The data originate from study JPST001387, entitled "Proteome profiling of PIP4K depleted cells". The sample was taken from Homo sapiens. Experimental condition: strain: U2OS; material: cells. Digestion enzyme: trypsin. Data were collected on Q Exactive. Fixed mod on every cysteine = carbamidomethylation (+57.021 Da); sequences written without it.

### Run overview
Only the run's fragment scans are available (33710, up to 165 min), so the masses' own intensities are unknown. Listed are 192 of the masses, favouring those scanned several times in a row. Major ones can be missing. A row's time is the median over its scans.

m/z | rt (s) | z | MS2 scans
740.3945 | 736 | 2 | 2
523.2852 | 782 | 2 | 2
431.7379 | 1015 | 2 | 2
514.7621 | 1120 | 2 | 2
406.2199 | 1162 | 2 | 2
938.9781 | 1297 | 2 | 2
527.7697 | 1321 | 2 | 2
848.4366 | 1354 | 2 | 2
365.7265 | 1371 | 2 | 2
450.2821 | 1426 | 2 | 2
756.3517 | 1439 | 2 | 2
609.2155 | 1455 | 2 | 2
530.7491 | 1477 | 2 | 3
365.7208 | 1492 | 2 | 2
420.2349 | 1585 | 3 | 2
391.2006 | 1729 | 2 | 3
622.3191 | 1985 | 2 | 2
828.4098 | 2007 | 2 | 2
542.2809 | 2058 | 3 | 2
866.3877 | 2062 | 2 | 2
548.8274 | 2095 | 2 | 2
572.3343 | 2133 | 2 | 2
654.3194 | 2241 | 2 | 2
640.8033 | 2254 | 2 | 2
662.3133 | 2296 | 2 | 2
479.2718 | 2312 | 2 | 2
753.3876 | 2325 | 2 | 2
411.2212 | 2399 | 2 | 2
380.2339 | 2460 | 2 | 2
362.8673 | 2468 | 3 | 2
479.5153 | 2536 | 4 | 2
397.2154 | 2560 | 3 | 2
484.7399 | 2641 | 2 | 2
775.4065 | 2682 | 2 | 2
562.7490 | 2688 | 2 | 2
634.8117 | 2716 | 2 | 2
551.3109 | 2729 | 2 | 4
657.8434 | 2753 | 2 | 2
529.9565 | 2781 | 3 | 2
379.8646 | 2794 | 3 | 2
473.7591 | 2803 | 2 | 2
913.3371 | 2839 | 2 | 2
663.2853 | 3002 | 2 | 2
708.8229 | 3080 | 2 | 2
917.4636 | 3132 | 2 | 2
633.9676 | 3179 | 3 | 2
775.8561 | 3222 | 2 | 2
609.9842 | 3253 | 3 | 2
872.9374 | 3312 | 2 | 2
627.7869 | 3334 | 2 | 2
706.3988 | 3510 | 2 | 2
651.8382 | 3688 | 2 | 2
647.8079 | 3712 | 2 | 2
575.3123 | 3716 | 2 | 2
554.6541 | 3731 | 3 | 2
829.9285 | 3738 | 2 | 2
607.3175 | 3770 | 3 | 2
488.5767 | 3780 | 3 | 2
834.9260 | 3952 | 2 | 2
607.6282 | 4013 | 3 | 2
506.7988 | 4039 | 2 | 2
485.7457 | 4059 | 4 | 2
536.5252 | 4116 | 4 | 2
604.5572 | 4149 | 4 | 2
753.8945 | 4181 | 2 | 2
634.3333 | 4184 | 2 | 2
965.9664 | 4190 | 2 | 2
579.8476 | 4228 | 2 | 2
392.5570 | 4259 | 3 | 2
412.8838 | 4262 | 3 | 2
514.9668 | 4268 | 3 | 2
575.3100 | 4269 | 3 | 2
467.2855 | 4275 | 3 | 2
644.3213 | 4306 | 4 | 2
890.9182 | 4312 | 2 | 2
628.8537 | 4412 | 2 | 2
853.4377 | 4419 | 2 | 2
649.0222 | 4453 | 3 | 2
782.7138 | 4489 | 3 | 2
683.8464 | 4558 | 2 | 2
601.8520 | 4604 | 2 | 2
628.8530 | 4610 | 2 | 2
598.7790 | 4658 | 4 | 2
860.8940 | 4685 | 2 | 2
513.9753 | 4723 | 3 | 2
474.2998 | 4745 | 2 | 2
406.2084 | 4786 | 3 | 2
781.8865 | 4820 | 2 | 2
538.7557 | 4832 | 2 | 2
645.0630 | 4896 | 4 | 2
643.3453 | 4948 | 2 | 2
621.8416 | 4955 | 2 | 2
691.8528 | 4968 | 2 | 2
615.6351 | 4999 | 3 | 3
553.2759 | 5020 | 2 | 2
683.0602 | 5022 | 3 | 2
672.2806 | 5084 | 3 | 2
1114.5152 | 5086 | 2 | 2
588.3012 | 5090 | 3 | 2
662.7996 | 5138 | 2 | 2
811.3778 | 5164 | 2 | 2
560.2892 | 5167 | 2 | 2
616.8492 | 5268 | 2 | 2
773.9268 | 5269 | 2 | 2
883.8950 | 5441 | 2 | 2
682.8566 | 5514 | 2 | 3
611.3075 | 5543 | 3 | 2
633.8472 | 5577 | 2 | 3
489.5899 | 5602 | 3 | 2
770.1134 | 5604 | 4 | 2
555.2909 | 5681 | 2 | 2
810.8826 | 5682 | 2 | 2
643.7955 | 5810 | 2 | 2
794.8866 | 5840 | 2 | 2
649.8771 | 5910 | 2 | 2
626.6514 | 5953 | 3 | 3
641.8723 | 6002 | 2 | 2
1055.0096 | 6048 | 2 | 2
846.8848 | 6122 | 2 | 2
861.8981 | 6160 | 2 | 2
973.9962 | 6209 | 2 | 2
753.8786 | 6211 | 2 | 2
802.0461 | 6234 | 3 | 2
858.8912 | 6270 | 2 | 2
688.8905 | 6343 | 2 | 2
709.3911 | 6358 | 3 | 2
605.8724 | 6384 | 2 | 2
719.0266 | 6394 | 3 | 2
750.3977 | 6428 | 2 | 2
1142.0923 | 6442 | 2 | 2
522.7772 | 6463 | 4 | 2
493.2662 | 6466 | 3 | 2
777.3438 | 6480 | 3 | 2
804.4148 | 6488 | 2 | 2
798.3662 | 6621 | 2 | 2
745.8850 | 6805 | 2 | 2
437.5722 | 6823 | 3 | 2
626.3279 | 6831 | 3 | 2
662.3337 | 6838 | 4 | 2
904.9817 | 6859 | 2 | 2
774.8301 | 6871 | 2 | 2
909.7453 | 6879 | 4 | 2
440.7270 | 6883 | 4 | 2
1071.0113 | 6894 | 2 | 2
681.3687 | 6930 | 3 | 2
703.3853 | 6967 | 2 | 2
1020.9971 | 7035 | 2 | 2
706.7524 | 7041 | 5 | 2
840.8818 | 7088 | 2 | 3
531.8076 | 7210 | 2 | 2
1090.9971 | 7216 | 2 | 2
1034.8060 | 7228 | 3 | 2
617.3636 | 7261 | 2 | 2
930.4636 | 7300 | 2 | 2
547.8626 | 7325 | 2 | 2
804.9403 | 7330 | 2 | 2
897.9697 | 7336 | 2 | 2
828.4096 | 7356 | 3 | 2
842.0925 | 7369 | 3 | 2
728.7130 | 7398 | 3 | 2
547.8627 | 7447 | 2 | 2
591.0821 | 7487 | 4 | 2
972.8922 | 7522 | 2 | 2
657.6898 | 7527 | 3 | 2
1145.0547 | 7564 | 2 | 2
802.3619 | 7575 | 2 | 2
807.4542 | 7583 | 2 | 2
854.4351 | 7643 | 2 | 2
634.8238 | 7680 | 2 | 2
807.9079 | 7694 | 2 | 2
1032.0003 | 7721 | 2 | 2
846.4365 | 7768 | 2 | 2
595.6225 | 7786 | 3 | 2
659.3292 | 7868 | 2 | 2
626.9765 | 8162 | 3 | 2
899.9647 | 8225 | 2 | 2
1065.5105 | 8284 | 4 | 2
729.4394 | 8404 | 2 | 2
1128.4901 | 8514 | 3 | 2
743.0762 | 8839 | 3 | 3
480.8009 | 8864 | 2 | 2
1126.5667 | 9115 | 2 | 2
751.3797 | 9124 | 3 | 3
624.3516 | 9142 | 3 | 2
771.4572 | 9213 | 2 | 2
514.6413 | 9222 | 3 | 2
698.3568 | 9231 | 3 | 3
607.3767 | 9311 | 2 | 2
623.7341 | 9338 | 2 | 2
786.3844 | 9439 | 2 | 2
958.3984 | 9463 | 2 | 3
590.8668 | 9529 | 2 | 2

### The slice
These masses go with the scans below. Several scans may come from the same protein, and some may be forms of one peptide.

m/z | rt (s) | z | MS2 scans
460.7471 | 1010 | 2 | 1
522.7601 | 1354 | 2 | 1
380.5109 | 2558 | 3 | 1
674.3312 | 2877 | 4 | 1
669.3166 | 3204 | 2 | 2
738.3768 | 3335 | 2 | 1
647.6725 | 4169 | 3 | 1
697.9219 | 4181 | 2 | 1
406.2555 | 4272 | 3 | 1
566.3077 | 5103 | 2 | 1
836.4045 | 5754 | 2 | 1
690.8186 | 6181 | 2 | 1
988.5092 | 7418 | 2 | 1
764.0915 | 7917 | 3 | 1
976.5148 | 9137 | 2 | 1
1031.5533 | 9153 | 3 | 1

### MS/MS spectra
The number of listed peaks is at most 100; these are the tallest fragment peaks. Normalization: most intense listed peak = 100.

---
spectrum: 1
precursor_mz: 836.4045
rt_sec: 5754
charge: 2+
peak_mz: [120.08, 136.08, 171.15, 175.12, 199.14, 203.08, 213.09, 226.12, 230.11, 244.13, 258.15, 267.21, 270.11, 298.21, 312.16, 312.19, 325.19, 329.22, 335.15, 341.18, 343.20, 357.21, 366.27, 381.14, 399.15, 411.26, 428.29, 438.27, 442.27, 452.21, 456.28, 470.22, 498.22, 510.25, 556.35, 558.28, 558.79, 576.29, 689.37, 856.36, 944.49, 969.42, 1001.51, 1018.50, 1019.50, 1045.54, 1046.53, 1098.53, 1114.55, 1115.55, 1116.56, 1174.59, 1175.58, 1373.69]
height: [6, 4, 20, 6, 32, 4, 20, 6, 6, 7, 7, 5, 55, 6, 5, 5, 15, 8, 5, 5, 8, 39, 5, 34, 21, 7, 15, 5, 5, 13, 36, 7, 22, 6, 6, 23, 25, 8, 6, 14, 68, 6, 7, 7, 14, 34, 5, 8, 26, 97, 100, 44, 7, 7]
Assignment: [Acetyl]-SGPDVETPSAIQICR
Probability: 99%
Peaks accounted for: {"y1": 175.12, "int(GPD)": 270.11, "int(PDV)": 312.16, "y2": 335.15, "b4-H2O": 381.14, "b4": 399.15, "a5": 470.22, "b5": 498.22, "y4-H2O": 558.28, "y4": 576.29, "y5": 689.37, "y8": 944.49, "y9": 1045.54, "y10": 1174.59}

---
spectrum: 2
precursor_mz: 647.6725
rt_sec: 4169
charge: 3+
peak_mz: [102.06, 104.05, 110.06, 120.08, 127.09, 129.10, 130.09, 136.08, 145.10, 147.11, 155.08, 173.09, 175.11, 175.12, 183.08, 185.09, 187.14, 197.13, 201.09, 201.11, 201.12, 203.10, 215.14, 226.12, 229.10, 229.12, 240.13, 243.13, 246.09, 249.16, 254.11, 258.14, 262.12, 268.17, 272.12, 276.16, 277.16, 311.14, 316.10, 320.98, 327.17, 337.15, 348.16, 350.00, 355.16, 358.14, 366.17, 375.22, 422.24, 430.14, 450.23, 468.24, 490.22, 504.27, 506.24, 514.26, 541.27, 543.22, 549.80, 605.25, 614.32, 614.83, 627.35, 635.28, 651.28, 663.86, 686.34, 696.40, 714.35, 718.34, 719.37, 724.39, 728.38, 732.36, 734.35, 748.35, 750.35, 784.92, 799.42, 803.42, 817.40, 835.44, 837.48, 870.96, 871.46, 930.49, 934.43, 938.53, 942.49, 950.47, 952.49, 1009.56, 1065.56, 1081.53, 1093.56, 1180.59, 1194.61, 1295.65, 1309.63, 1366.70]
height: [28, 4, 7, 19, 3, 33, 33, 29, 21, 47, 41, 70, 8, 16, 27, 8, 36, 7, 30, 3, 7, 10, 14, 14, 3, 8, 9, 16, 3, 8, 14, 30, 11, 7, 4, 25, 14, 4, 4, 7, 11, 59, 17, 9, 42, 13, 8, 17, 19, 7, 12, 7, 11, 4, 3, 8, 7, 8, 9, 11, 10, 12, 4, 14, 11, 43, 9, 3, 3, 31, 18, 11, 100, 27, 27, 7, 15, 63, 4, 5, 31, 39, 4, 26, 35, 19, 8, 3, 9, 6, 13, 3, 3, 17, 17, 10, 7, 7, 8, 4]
Assignment: EAATLEVERPLPMEVEK
Probability: 99%
Peaks accounted for: {"a1": 102.06, "Imm-M": 104.05, "y1-H2O": 129.10, "y1-NH3": 130.09, "y1": 147.11, "a2": 173.09, "b2-H2O": 183.08, "int(TL-CO)": 187.14, "int(TL-H2O)": 197.13, "b2": 201.09, "int(PM-CO)": 201.11, "int(EV-CO)": 201.12, "int(TL)": 215.14, "int(PM)": 229.10, "int(EV)": 229.12, "int(LE)": 243.13, "b3-H2O": 254.11, "y2-H2O": 258.14, "b3": 272.12, "y2": 276.16, "b4-H2O": 355.16, "int(PME)": 358.14, "y3": 375.22, "b5-H2O": 468.24, "y4": 504.27, "int(EVER)": 514.26, "y9++": 549.80, "y10++": 614.32, "y10++ M+1": 614.83, "y11++": 663.86, "y6-H2O": 714.35, "b13++": 719.37, "y12++": 728.38, "y6": 732.36, "y13++": 784.92, "y14++": 835.44, "y15++": 870.96, "y15++ M+1": 871.46, "y8": 942.49}
Probable co-eluting peptide: TTYLVLDEADR, 2+, precursor 648.33. Ions: y1 175.12, b2 203.10, b3 366.17, y4 490.22, y5 605.25, y6 718.34, y7 817.40, y8 930.49, y9 1093.56

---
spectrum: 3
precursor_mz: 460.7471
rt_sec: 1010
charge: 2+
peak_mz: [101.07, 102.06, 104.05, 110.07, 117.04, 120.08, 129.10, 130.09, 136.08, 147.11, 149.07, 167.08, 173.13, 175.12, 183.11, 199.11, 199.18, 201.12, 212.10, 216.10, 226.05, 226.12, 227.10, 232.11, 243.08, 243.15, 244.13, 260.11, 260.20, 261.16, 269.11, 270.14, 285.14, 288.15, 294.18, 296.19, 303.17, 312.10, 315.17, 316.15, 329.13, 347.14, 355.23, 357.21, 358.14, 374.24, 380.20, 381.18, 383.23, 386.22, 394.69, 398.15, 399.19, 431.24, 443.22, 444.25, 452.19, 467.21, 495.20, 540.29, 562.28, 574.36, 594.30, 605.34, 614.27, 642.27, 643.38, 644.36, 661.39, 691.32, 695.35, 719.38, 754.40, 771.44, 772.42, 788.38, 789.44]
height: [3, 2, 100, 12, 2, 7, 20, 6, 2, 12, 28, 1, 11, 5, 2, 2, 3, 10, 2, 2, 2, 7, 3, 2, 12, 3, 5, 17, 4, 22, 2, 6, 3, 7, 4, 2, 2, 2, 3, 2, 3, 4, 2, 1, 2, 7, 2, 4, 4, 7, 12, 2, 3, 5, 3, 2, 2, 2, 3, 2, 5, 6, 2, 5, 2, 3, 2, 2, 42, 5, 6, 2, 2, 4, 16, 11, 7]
Assignment: MQSLSLNK
Probability: 99%
Peaks accounted for: {"Imm-Q": 101.07, "Imm-M": 104.05, "y1-H2O": 129.10, "y1-NH3": 130.09, "y1": 147.11, "int(SL-CO)": 173.13, "int(SL-H2O)": 183.11, "int(SL)": 201.12, "int(QS)": 216.10, "a2": 232.11, "b2-NH3": 243.08, "y2-NH3": 244.13, "b2": 260.11, "y2": 261.16, "int(SLS-H2O)": 270.14, "int(SLS)": 288.15, "int(SLN)": 315.17, "b3-H2O": 329.13, "b3": 347.14, "y3-NH3": 357.21, "y3": 374.24, "y7-H2O++": 386.22, "y4-NH3": 444.25, "y5": 574.36, "y6-H2O": 643.38, "y6-NH3": 644.36, "y6": 661.39, "y7-H2O": 771.44, "y7-NH3": 772.42}
Probable co-eluting peptide: MPEMHFK, 2+, precursor 460.21. Ions: y2 294.18, b3 358.14, y3 431.24, y4 562.28, y5 691.32, y6 788.38

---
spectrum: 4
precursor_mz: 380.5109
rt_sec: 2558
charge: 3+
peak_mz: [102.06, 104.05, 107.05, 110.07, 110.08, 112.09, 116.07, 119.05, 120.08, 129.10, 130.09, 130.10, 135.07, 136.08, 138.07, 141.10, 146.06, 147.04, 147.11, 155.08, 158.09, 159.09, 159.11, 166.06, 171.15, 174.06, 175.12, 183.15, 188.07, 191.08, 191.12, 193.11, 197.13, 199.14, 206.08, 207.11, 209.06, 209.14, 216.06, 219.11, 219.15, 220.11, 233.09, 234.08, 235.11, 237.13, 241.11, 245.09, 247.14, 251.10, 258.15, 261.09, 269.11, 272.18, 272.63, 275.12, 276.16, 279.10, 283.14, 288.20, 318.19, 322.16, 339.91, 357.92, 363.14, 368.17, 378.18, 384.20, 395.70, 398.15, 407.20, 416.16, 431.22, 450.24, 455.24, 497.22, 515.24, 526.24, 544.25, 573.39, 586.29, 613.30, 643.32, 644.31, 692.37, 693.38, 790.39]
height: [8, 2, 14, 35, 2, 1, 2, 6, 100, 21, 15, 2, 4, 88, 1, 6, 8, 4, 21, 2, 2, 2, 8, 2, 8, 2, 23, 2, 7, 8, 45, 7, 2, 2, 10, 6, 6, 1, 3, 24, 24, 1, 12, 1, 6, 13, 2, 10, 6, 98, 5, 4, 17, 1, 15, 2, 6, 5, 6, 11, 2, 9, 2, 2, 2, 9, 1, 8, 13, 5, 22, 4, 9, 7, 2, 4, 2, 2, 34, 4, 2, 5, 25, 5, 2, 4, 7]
Assignment: DYAFVHMEK
Probability: 99%
Peaks accounted for: {"Imm-E": 102.06, "Imm-M": 104.05, "Imm-H": 110.07, "Imm-F": 120.08, "y1-H2O": 129.10, "y1-NH3": 130.09, "Imm-Y": 136.08, "y1": 147.11, "int(AF-CO)": 191.12, "int(YA-CO)": 207.11, "int(VH-CO)": 209.14, "int(AF)": 219.11, "int(FV-CO)": 219.15, "int(YA)": 235.11, "int(VH)": 237.13, "int(HM-CO)": 241.11, "int(FV)": 247.14, "a2": 251.10, "y2-H2O": 258.15, "b2-H2O": 261.09, "int(HM)": 269.11, "y4++": 272.63, "y2": 276.16, "b2": 279.10, "y5++": 322.16, "int(VHM)": 368.17, "int(FVH)": 384.20, "y6++": 395.70, "int(HME)": 398.15, "y3": 407.20, "y7++": 431.22, "int(AFVH)": 455.24, "int(VHME)": 497.22, "y4-H2O": 526.24, "y4": 544.25, "y5": 643.32, "y6": 790.39}

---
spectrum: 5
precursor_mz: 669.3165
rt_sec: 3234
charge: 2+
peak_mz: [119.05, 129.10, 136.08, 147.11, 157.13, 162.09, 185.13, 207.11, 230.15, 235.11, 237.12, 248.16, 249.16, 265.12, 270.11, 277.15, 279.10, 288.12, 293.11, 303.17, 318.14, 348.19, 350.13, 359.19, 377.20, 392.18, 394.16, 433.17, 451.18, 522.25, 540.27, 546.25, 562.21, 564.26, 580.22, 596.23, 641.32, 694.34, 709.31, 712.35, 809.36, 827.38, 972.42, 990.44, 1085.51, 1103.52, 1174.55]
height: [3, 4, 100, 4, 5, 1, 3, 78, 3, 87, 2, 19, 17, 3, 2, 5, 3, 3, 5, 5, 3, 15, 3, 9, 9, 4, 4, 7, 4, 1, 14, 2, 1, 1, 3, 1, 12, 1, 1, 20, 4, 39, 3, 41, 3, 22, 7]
Assignment: YALYDATYETK
Probability: 99%
Peaks accounted for: {"y1-H2O": 129.10, "Imm-Y": 136.08, "y1": 147.11, "int(AL-CO)": 157.13, "int(AL)": 185.13, "a2": 207.11, "y2-H2O": 230.15, "b2": 235.11, "int(TY-CO)": 237.12, "y2": 248.16, "int(LY-CO)": 249.16, "int(TY)": 265.12, "int(DAT-H2O)": 270.11, "int(LY)": 277.15, "int(YD)": 279.10, "int(DAT)": 288.12, "int(YE)": 293.11, "b3": 348.19, "int(YDA)": 350.13, "y3-H2O": 359.19, "y3": 377.20, "int(LYD)": 392.18, "int(TYE)": 394.16, "int(YDAT)": 451.18, "y4-H2O": 522.25, "y4": 540.27, "y5": 641.32, "y6-H2O": 694.34, "y6": 712.35, "y7-H2O": 809.36, "y7": 827.38, "y8": 990.44, "y9-H2O": 1085.51, "y9": 1103.52, "y10": 1174.55}

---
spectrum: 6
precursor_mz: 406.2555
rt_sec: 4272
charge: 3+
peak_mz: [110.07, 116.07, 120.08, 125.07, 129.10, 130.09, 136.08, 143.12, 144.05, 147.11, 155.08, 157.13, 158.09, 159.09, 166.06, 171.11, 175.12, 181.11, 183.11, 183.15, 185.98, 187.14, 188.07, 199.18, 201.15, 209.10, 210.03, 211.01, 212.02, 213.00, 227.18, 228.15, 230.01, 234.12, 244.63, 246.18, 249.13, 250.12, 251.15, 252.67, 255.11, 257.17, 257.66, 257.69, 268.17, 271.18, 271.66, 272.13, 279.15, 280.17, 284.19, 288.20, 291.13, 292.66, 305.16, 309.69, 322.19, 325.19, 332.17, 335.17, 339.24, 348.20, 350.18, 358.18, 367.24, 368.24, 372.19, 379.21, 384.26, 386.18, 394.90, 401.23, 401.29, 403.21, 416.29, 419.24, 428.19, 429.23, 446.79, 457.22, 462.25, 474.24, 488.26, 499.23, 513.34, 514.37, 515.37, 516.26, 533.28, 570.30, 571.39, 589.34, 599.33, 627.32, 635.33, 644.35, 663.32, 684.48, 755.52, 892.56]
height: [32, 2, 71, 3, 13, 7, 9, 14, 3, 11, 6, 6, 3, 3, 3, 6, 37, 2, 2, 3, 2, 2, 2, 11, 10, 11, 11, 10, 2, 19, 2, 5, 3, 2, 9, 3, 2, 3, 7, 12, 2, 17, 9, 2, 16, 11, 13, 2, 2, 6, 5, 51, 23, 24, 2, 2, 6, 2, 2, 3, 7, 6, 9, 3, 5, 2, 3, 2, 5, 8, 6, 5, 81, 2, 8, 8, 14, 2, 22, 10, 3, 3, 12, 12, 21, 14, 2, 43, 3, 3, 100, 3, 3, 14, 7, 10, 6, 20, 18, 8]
Assignment: NPIHAIGLLIR
Probability: 99%
Peaks accounted for: {"Imm-H": 110.07, "int(IG-CO)": 143.12, "y1-NH3": 158.09, "int(IG)": 171.11, "y1": 175.12, "int(HA-CO)": 181.11, "int(LL-CO)": 199.18, "y3++": 201.15, "int(HA)": 209.10, "int(LL)": 227.18, "int(IH)": 251.15, "y4++": 257.69, "y2-NH3": 271.18, "y2": 288.20, "int(IHA)": 322.19, "b3": 325.19, "int(PIH)": 348.20, "y10+++": 368.24, "int(HAIG)": 379.21, "y3-NH3": 384.26, "y3": 401.29, "int(PIHA)": 419.24, "y8++": 446.79, "b4": 462.25, "y4": 514.37, "b5-NH3": 516.26, "b5": 533.28, "y5": 571.39, "int(PIHAIG)": 589.34, "y6": 684.48, "y7": 755.52, "y8": 892.56}

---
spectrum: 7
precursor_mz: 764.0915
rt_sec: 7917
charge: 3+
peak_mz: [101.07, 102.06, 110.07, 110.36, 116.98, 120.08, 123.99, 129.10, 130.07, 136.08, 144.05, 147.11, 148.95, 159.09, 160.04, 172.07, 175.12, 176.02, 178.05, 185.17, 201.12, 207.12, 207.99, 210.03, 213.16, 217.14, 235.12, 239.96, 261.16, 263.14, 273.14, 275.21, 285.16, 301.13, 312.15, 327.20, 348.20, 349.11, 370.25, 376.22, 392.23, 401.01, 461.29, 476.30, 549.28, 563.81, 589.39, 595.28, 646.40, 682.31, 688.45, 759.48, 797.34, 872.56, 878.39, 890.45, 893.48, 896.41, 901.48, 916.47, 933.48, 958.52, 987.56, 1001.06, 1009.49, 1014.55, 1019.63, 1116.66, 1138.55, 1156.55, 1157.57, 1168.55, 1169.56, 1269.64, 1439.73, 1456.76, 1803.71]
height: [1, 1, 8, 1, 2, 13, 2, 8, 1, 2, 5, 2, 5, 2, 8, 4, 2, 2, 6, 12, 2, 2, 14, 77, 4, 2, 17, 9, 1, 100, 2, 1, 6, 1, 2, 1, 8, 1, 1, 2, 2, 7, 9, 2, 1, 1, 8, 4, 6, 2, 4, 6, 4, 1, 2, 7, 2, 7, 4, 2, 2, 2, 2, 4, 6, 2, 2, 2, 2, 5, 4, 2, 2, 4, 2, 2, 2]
Assignment: ETVQHSDVLFLAVKPHIIPF
Probability: 99%
Peaks accounted for: {"Imm-Q": 101.07, "a1": 102.06, "Imm-H": 110.07, "Imm-F": 120.08, "y2": 263.14, "b3-H2O": 312.15, "int(PHI)": 348.20, "y3": 376.22, "int(PHII)": 461.29, "int(KPHI)": 476.30, "b5": 595.28, "b6": 682.31, "b7": 797.34, "b8-H2O": 878.39, "b8": 896.41, "b16++": 901.48, "b9": 1009.49, "b18++": 1014.55, "b10-H2O": 1138.55, "b10": 1156.55, "b11": 1269.64, "b13": 1439.73}

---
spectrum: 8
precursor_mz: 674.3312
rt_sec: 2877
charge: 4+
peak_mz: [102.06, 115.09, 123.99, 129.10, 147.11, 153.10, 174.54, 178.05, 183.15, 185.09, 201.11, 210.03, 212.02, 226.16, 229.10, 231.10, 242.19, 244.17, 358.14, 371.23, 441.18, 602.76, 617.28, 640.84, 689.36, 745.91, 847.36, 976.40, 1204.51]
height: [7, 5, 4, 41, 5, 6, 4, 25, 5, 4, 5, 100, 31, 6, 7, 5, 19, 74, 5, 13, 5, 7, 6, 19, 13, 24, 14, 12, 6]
Assignment: IKEPIKEPSEEPLPMETEEEDPK
Probability: 90%
Peaks accounted for: {"Imm-E": 102.06, "y1-H2O": 129.10, "y1": 147.11, "int(PS)": 185.09, "int(PM-CO)": 201.11, "y2-H2O": 226.16, "int(PM)": 229.10, "int(ET)": 231.10, "b2": 242.19, "y2": 244.17, "int(PME)": 358.14, "b3": 371.23, "y10++": 602.76, "y5": 617.28, "b11++": 640.84, "b12++": 689.36, "b13++": 745.91, "y7": 847.36, "y8": 976.40, "y10": 1204.51}

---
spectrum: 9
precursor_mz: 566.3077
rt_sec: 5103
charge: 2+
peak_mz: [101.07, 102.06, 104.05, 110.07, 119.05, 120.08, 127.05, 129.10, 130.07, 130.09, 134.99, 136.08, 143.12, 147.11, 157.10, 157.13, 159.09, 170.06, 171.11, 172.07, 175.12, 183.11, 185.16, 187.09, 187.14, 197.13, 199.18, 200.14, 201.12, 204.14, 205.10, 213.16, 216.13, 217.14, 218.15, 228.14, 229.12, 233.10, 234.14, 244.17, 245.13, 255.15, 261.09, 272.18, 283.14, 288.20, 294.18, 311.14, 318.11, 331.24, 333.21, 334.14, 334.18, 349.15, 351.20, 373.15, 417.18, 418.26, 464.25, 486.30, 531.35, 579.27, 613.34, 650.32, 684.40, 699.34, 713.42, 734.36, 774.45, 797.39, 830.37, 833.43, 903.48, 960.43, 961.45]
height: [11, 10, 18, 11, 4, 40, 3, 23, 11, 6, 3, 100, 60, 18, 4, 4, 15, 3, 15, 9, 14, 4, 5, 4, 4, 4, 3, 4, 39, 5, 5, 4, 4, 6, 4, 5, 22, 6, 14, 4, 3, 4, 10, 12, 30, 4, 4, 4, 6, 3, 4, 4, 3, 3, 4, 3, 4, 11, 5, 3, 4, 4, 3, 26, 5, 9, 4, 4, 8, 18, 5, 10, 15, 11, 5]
Assignment: VEEGWLSLAK
Probability: 99%
Peaks accounted for: {"Imm-E": 102.06, "y1-H2O": 129.10, "y1-NH3": 130.09, "y1": 147.11, "Imm-W": 159.09, "y2-H2O": 200.14, "a2": 201.12, "y2": 218.15, "b2": 229.12, "y3": 331.24, "y4": 418.26, "y5": 531.35, "y7": 774.45, "y8": 903.48}

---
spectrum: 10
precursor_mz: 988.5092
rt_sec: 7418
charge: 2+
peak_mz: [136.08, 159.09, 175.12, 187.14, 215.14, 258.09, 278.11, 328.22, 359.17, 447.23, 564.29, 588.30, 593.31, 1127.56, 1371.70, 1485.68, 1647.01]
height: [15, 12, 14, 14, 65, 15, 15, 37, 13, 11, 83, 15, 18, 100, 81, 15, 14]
Assignment: TLLYNPFPPTNESDVIR
Probability: 90%
Peaks accounted for: {"Imm-Y": 136.08, "y1": 175.12, "a2": 187.14, "b2": 215.14, "int(YN)": 278.11, "b3": 328.22, "y10++": 564.29, "b5-NH3": 588.30, "y10": 1127.56, "y12": 1371.70}

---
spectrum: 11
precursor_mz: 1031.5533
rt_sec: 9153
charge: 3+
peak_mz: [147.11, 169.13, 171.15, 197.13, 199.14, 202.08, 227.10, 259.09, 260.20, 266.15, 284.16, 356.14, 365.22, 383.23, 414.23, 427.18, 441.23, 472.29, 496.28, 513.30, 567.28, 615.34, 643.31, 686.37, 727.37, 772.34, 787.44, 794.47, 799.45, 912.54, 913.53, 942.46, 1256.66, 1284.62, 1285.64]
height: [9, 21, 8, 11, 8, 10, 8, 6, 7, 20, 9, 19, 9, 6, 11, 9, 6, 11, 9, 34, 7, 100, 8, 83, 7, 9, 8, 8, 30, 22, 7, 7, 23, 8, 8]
Assignment: VVSNLPAITMEEVAPVSVSDAALLAPEEIK
Probability: 90%
Peaks accounted for: {"y1": 147.11, "int(PV-CO)": 169.13, "a2": 171.15, "int(PV)": 197.13, "b2": 199.14, "int(SN)": 202.08, "int(PE)": 227.10, "int(EE)": 259.09, "y2": 260.20, "int(PVS-H2O)": 266.15, "int(PVS)": 284.16, "int(PEE)": 356.14, "int(PAIT)": 383.23, "int(VSNL)": 414.23, "int(APEE)": 427.18, "b5-NH3": 496.28, "b5": 513.30, "y5": 615.34, "int(PAITME)": 643.31, "y6": 686.37, "b8": 794.47, "y7": 799.45, "y8": 912.54, "y12": 1256.66}

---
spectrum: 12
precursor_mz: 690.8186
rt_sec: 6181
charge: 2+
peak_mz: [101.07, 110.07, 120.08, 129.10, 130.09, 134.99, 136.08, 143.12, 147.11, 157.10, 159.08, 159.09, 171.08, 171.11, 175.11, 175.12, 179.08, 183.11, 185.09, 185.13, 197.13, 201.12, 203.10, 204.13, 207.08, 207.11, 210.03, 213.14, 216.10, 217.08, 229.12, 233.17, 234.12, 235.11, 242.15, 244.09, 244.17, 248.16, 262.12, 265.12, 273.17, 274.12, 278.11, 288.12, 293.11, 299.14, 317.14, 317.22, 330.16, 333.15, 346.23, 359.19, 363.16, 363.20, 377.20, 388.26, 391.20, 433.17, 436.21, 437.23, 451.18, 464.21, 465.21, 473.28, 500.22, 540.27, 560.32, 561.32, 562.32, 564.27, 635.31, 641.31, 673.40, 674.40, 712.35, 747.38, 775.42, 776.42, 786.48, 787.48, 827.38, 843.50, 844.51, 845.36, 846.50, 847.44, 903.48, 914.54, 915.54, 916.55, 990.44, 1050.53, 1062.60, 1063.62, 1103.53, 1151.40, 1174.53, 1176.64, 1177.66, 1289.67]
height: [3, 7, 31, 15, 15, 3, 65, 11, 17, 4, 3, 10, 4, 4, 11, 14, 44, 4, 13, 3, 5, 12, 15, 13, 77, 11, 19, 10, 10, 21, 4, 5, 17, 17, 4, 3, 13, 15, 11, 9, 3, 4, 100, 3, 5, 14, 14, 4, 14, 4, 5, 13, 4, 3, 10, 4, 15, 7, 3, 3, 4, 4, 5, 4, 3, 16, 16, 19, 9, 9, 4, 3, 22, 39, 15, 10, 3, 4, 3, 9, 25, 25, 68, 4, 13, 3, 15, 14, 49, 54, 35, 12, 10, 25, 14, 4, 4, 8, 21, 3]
Relative to scan 5, this peptide measures about 43.00 Da heavier. The peaks in common include scan 5's y2, y3, y4, y5, y6, y7, y8 and y9. Shifted by that mass: scan 5's b2 to 278.11, b3 to 391.20.
Assignment: [Carbamyl]-YALYDATYETK
Probability: 90%
Peaks accounted for: {"y1-H2O": 129.10, "y1-NH3": 130.09, "Imm-Y": 136.08, "y1": 147.11, "a1": 179.08, "b1": 207.08, "y2": 248.16, "b2": 278.11, "int(DAT)": 288.12, "y3-H2O": 359.19, "a3": 363.20, "y3": 377.20, "b3": 391.20, "int(YDAT)": 451.18, "y4": 540.27, "y5": 641.31, "y6": 712.35, "y7": 827.38, "y8": 990.44, "y9": 1103.53}

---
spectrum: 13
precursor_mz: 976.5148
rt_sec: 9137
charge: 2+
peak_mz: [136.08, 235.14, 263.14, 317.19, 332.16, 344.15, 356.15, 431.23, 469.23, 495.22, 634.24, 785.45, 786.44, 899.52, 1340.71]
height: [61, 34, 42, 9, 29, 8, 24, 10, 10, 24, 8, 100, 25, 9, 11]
Assignment: YVYSVLDDVIPEEILGK
Probability: 60%
Peaks accounted for: {"Imm-Y": 136.08, "a2": 235.14, "b2": 263.14, "int(LDD)": 344.15, "int(PEE)": 356.15, "int(IPEE)": 469.23, "b4-H2O": 495.22, "y7": 785.45, "y12": 1340.71}

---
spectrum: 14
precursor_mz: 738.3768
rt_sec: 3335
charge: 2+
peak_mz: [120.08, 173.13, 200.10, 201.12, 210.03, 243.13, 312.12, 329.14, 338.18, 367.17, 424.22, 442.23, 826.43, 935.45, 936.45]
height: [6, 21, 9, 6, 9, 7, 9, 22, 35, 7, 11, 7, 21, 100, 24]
Assignment: QAELVPATVNDYR
Probability: 90%
Peaks accounted for: {"int(TV-CO)": 173.13, "b2": 200.10, "int(TV)": 201.12, "int(EL)": 243.13, "b3-NH3": 312.12, "b3": 329.14, "y2": 338.18, "b4-H2O": 424.22, "b4": 442.23, "y8": 935.45}

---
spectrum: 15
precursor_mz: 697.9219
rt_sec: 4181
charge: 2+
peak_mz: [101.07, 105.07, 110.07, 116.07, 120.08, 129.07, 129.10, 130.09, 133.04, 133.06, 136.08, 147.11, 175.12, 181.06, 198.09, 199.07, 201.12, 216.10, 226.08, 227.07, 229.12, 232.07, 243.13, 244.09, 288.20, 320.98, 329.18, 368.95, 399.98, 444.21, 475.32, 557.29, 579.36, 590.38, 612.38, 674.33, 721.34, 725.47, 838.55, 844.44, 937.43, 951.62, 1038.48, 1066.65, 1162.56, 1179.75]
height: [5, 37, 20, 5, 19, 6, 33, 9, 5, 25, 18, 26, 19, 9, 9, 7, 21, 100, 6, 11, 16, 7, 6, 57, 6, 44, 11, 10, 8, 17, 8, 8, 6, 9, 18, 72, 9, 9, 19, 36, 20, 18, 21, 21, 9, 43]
Assignment: SQLDIIIHSLKK
Probability: 99%
Peaks accounted for: {"Imm-Q": 101.07, "Imm-H": 110.07, "y1-H2O": 129.10, "y1-NH3": 130.09, "y1": 147.11, "b2-H2O": 198.09, "b2-NH3": 199.07, "b2": 216.10, "b3": 329.18, "b4": 444.21, "y4": 475.32, "b5": 557.29, "y10++": 590.38, "y5": 612.38, "y6": 725.47, "y7": 838.55, "y8": 951.62, "y9": 1066.65, "y10": 1179.75}

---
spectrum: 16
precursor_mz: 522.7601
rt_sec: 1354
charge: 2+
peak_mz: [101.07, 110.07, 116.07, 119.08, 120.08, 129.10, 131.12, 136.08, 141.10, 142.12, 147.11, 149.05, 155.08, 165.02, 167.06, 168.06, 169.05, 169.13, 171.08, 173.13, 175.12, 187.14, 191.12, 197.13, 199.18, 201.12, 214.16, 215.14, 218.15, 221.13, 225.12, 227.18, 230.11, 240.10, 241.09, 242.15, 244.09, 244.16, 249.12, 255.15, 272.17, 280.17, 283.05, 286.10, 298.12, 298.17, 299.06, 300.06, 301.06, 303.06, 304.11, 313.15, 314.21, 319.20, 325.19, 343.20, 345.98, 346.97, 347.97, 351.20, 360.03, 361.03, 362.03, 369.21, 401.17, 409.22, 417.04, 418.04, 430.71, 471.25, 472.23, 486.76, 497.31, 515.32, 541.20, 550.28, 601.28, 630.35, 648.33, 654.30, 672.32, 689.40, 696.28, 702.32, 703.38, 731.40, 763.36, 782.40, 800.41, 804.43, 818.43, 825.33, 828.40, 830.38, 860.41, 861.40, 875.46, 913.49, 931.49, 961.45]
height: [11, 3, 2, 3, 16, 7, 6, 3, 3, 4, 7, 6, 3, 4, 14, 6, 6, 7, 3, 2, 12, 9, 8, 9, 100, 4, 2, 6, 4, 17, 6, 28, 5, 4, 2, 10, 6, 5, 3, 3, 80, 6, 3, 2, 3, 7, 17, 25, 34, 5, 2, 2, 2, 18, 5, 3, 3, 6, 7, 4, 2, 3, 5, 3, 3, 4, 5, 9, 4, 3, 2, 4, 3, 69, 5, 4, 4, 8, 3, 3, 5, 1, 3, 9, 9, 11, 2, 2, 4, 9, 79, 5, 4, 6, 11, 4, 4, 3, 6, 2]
Assignment: ITQWEDPR
Probability: 95%
Peaks accounted for: {"Imm-Q": 101.07, "y1": 175.12, "a2": 187.14, "b2-H2O": 197.13, "b2": 215.14, "y2-NH3": 255.15, "y2": 272.17, "b3-H2O": 325.19, "b3": 343.20, "y5": 702.32, "y6": 830.38}
Probable co-eluting peptide: LLSTDPVTAK, 2+, precursor 522.80. Ions: y1 147.11, y2 218.15, b2 227.18, b3 314.21, y3 319.20, y5 515.32, y6 630.35, y7 731.40, y8 818.43

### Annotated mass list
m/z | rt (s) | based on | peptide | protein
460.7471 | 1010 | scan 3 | MQSLSLNK | PDAP1
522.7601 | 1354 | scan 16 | ITQWEDPR | NEDD4L (or a close relative)
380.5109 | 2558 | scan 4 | DYAFVHMEK | RBM14
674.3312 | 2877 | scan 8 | IKEPIKEPSEEPLPMETEEEDPK | TCERG1
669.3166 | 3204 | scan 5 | YALYDATYETK | CFL1 (or a close relative)
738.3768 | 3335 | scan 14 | QAELVPATVNDYR | UTP20
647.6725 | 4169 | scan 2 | EAATLEVERPLPMEVEK | HDGF
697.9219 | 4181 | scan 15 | SQLDIIIHSLKK | XRCC5
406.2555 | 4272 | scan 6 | NPIHAIGLLIR | NUP160
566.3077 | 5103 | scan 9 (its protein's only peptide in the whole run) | VEEGWLSLAK | VMA22 (rests on one peptide)
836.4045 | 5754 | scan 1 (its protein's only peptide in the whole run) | [Acetyl]-SGPDVETPSAIQICR | ACOT7 (or a close relative) (rests on one peptide)
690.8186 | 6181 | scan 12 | [Carbamyl]-YALYDATYETK | CFL1 (or a close relative)
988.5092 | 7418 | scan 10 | TLLYNPFPPTNESDVIR | UTP4
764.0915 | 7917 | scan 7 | ETVQHSDVLFLAVKPHIIPF | PYCR1
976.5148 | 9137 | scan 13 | YVYSVLDDVIPEEILGK (uncertain) | MAP2K4, if the peptide is right
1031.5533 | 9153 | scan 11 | VVSNLPAITMEEVAPVSVSDAALLAPEEIK | MPHOSPH10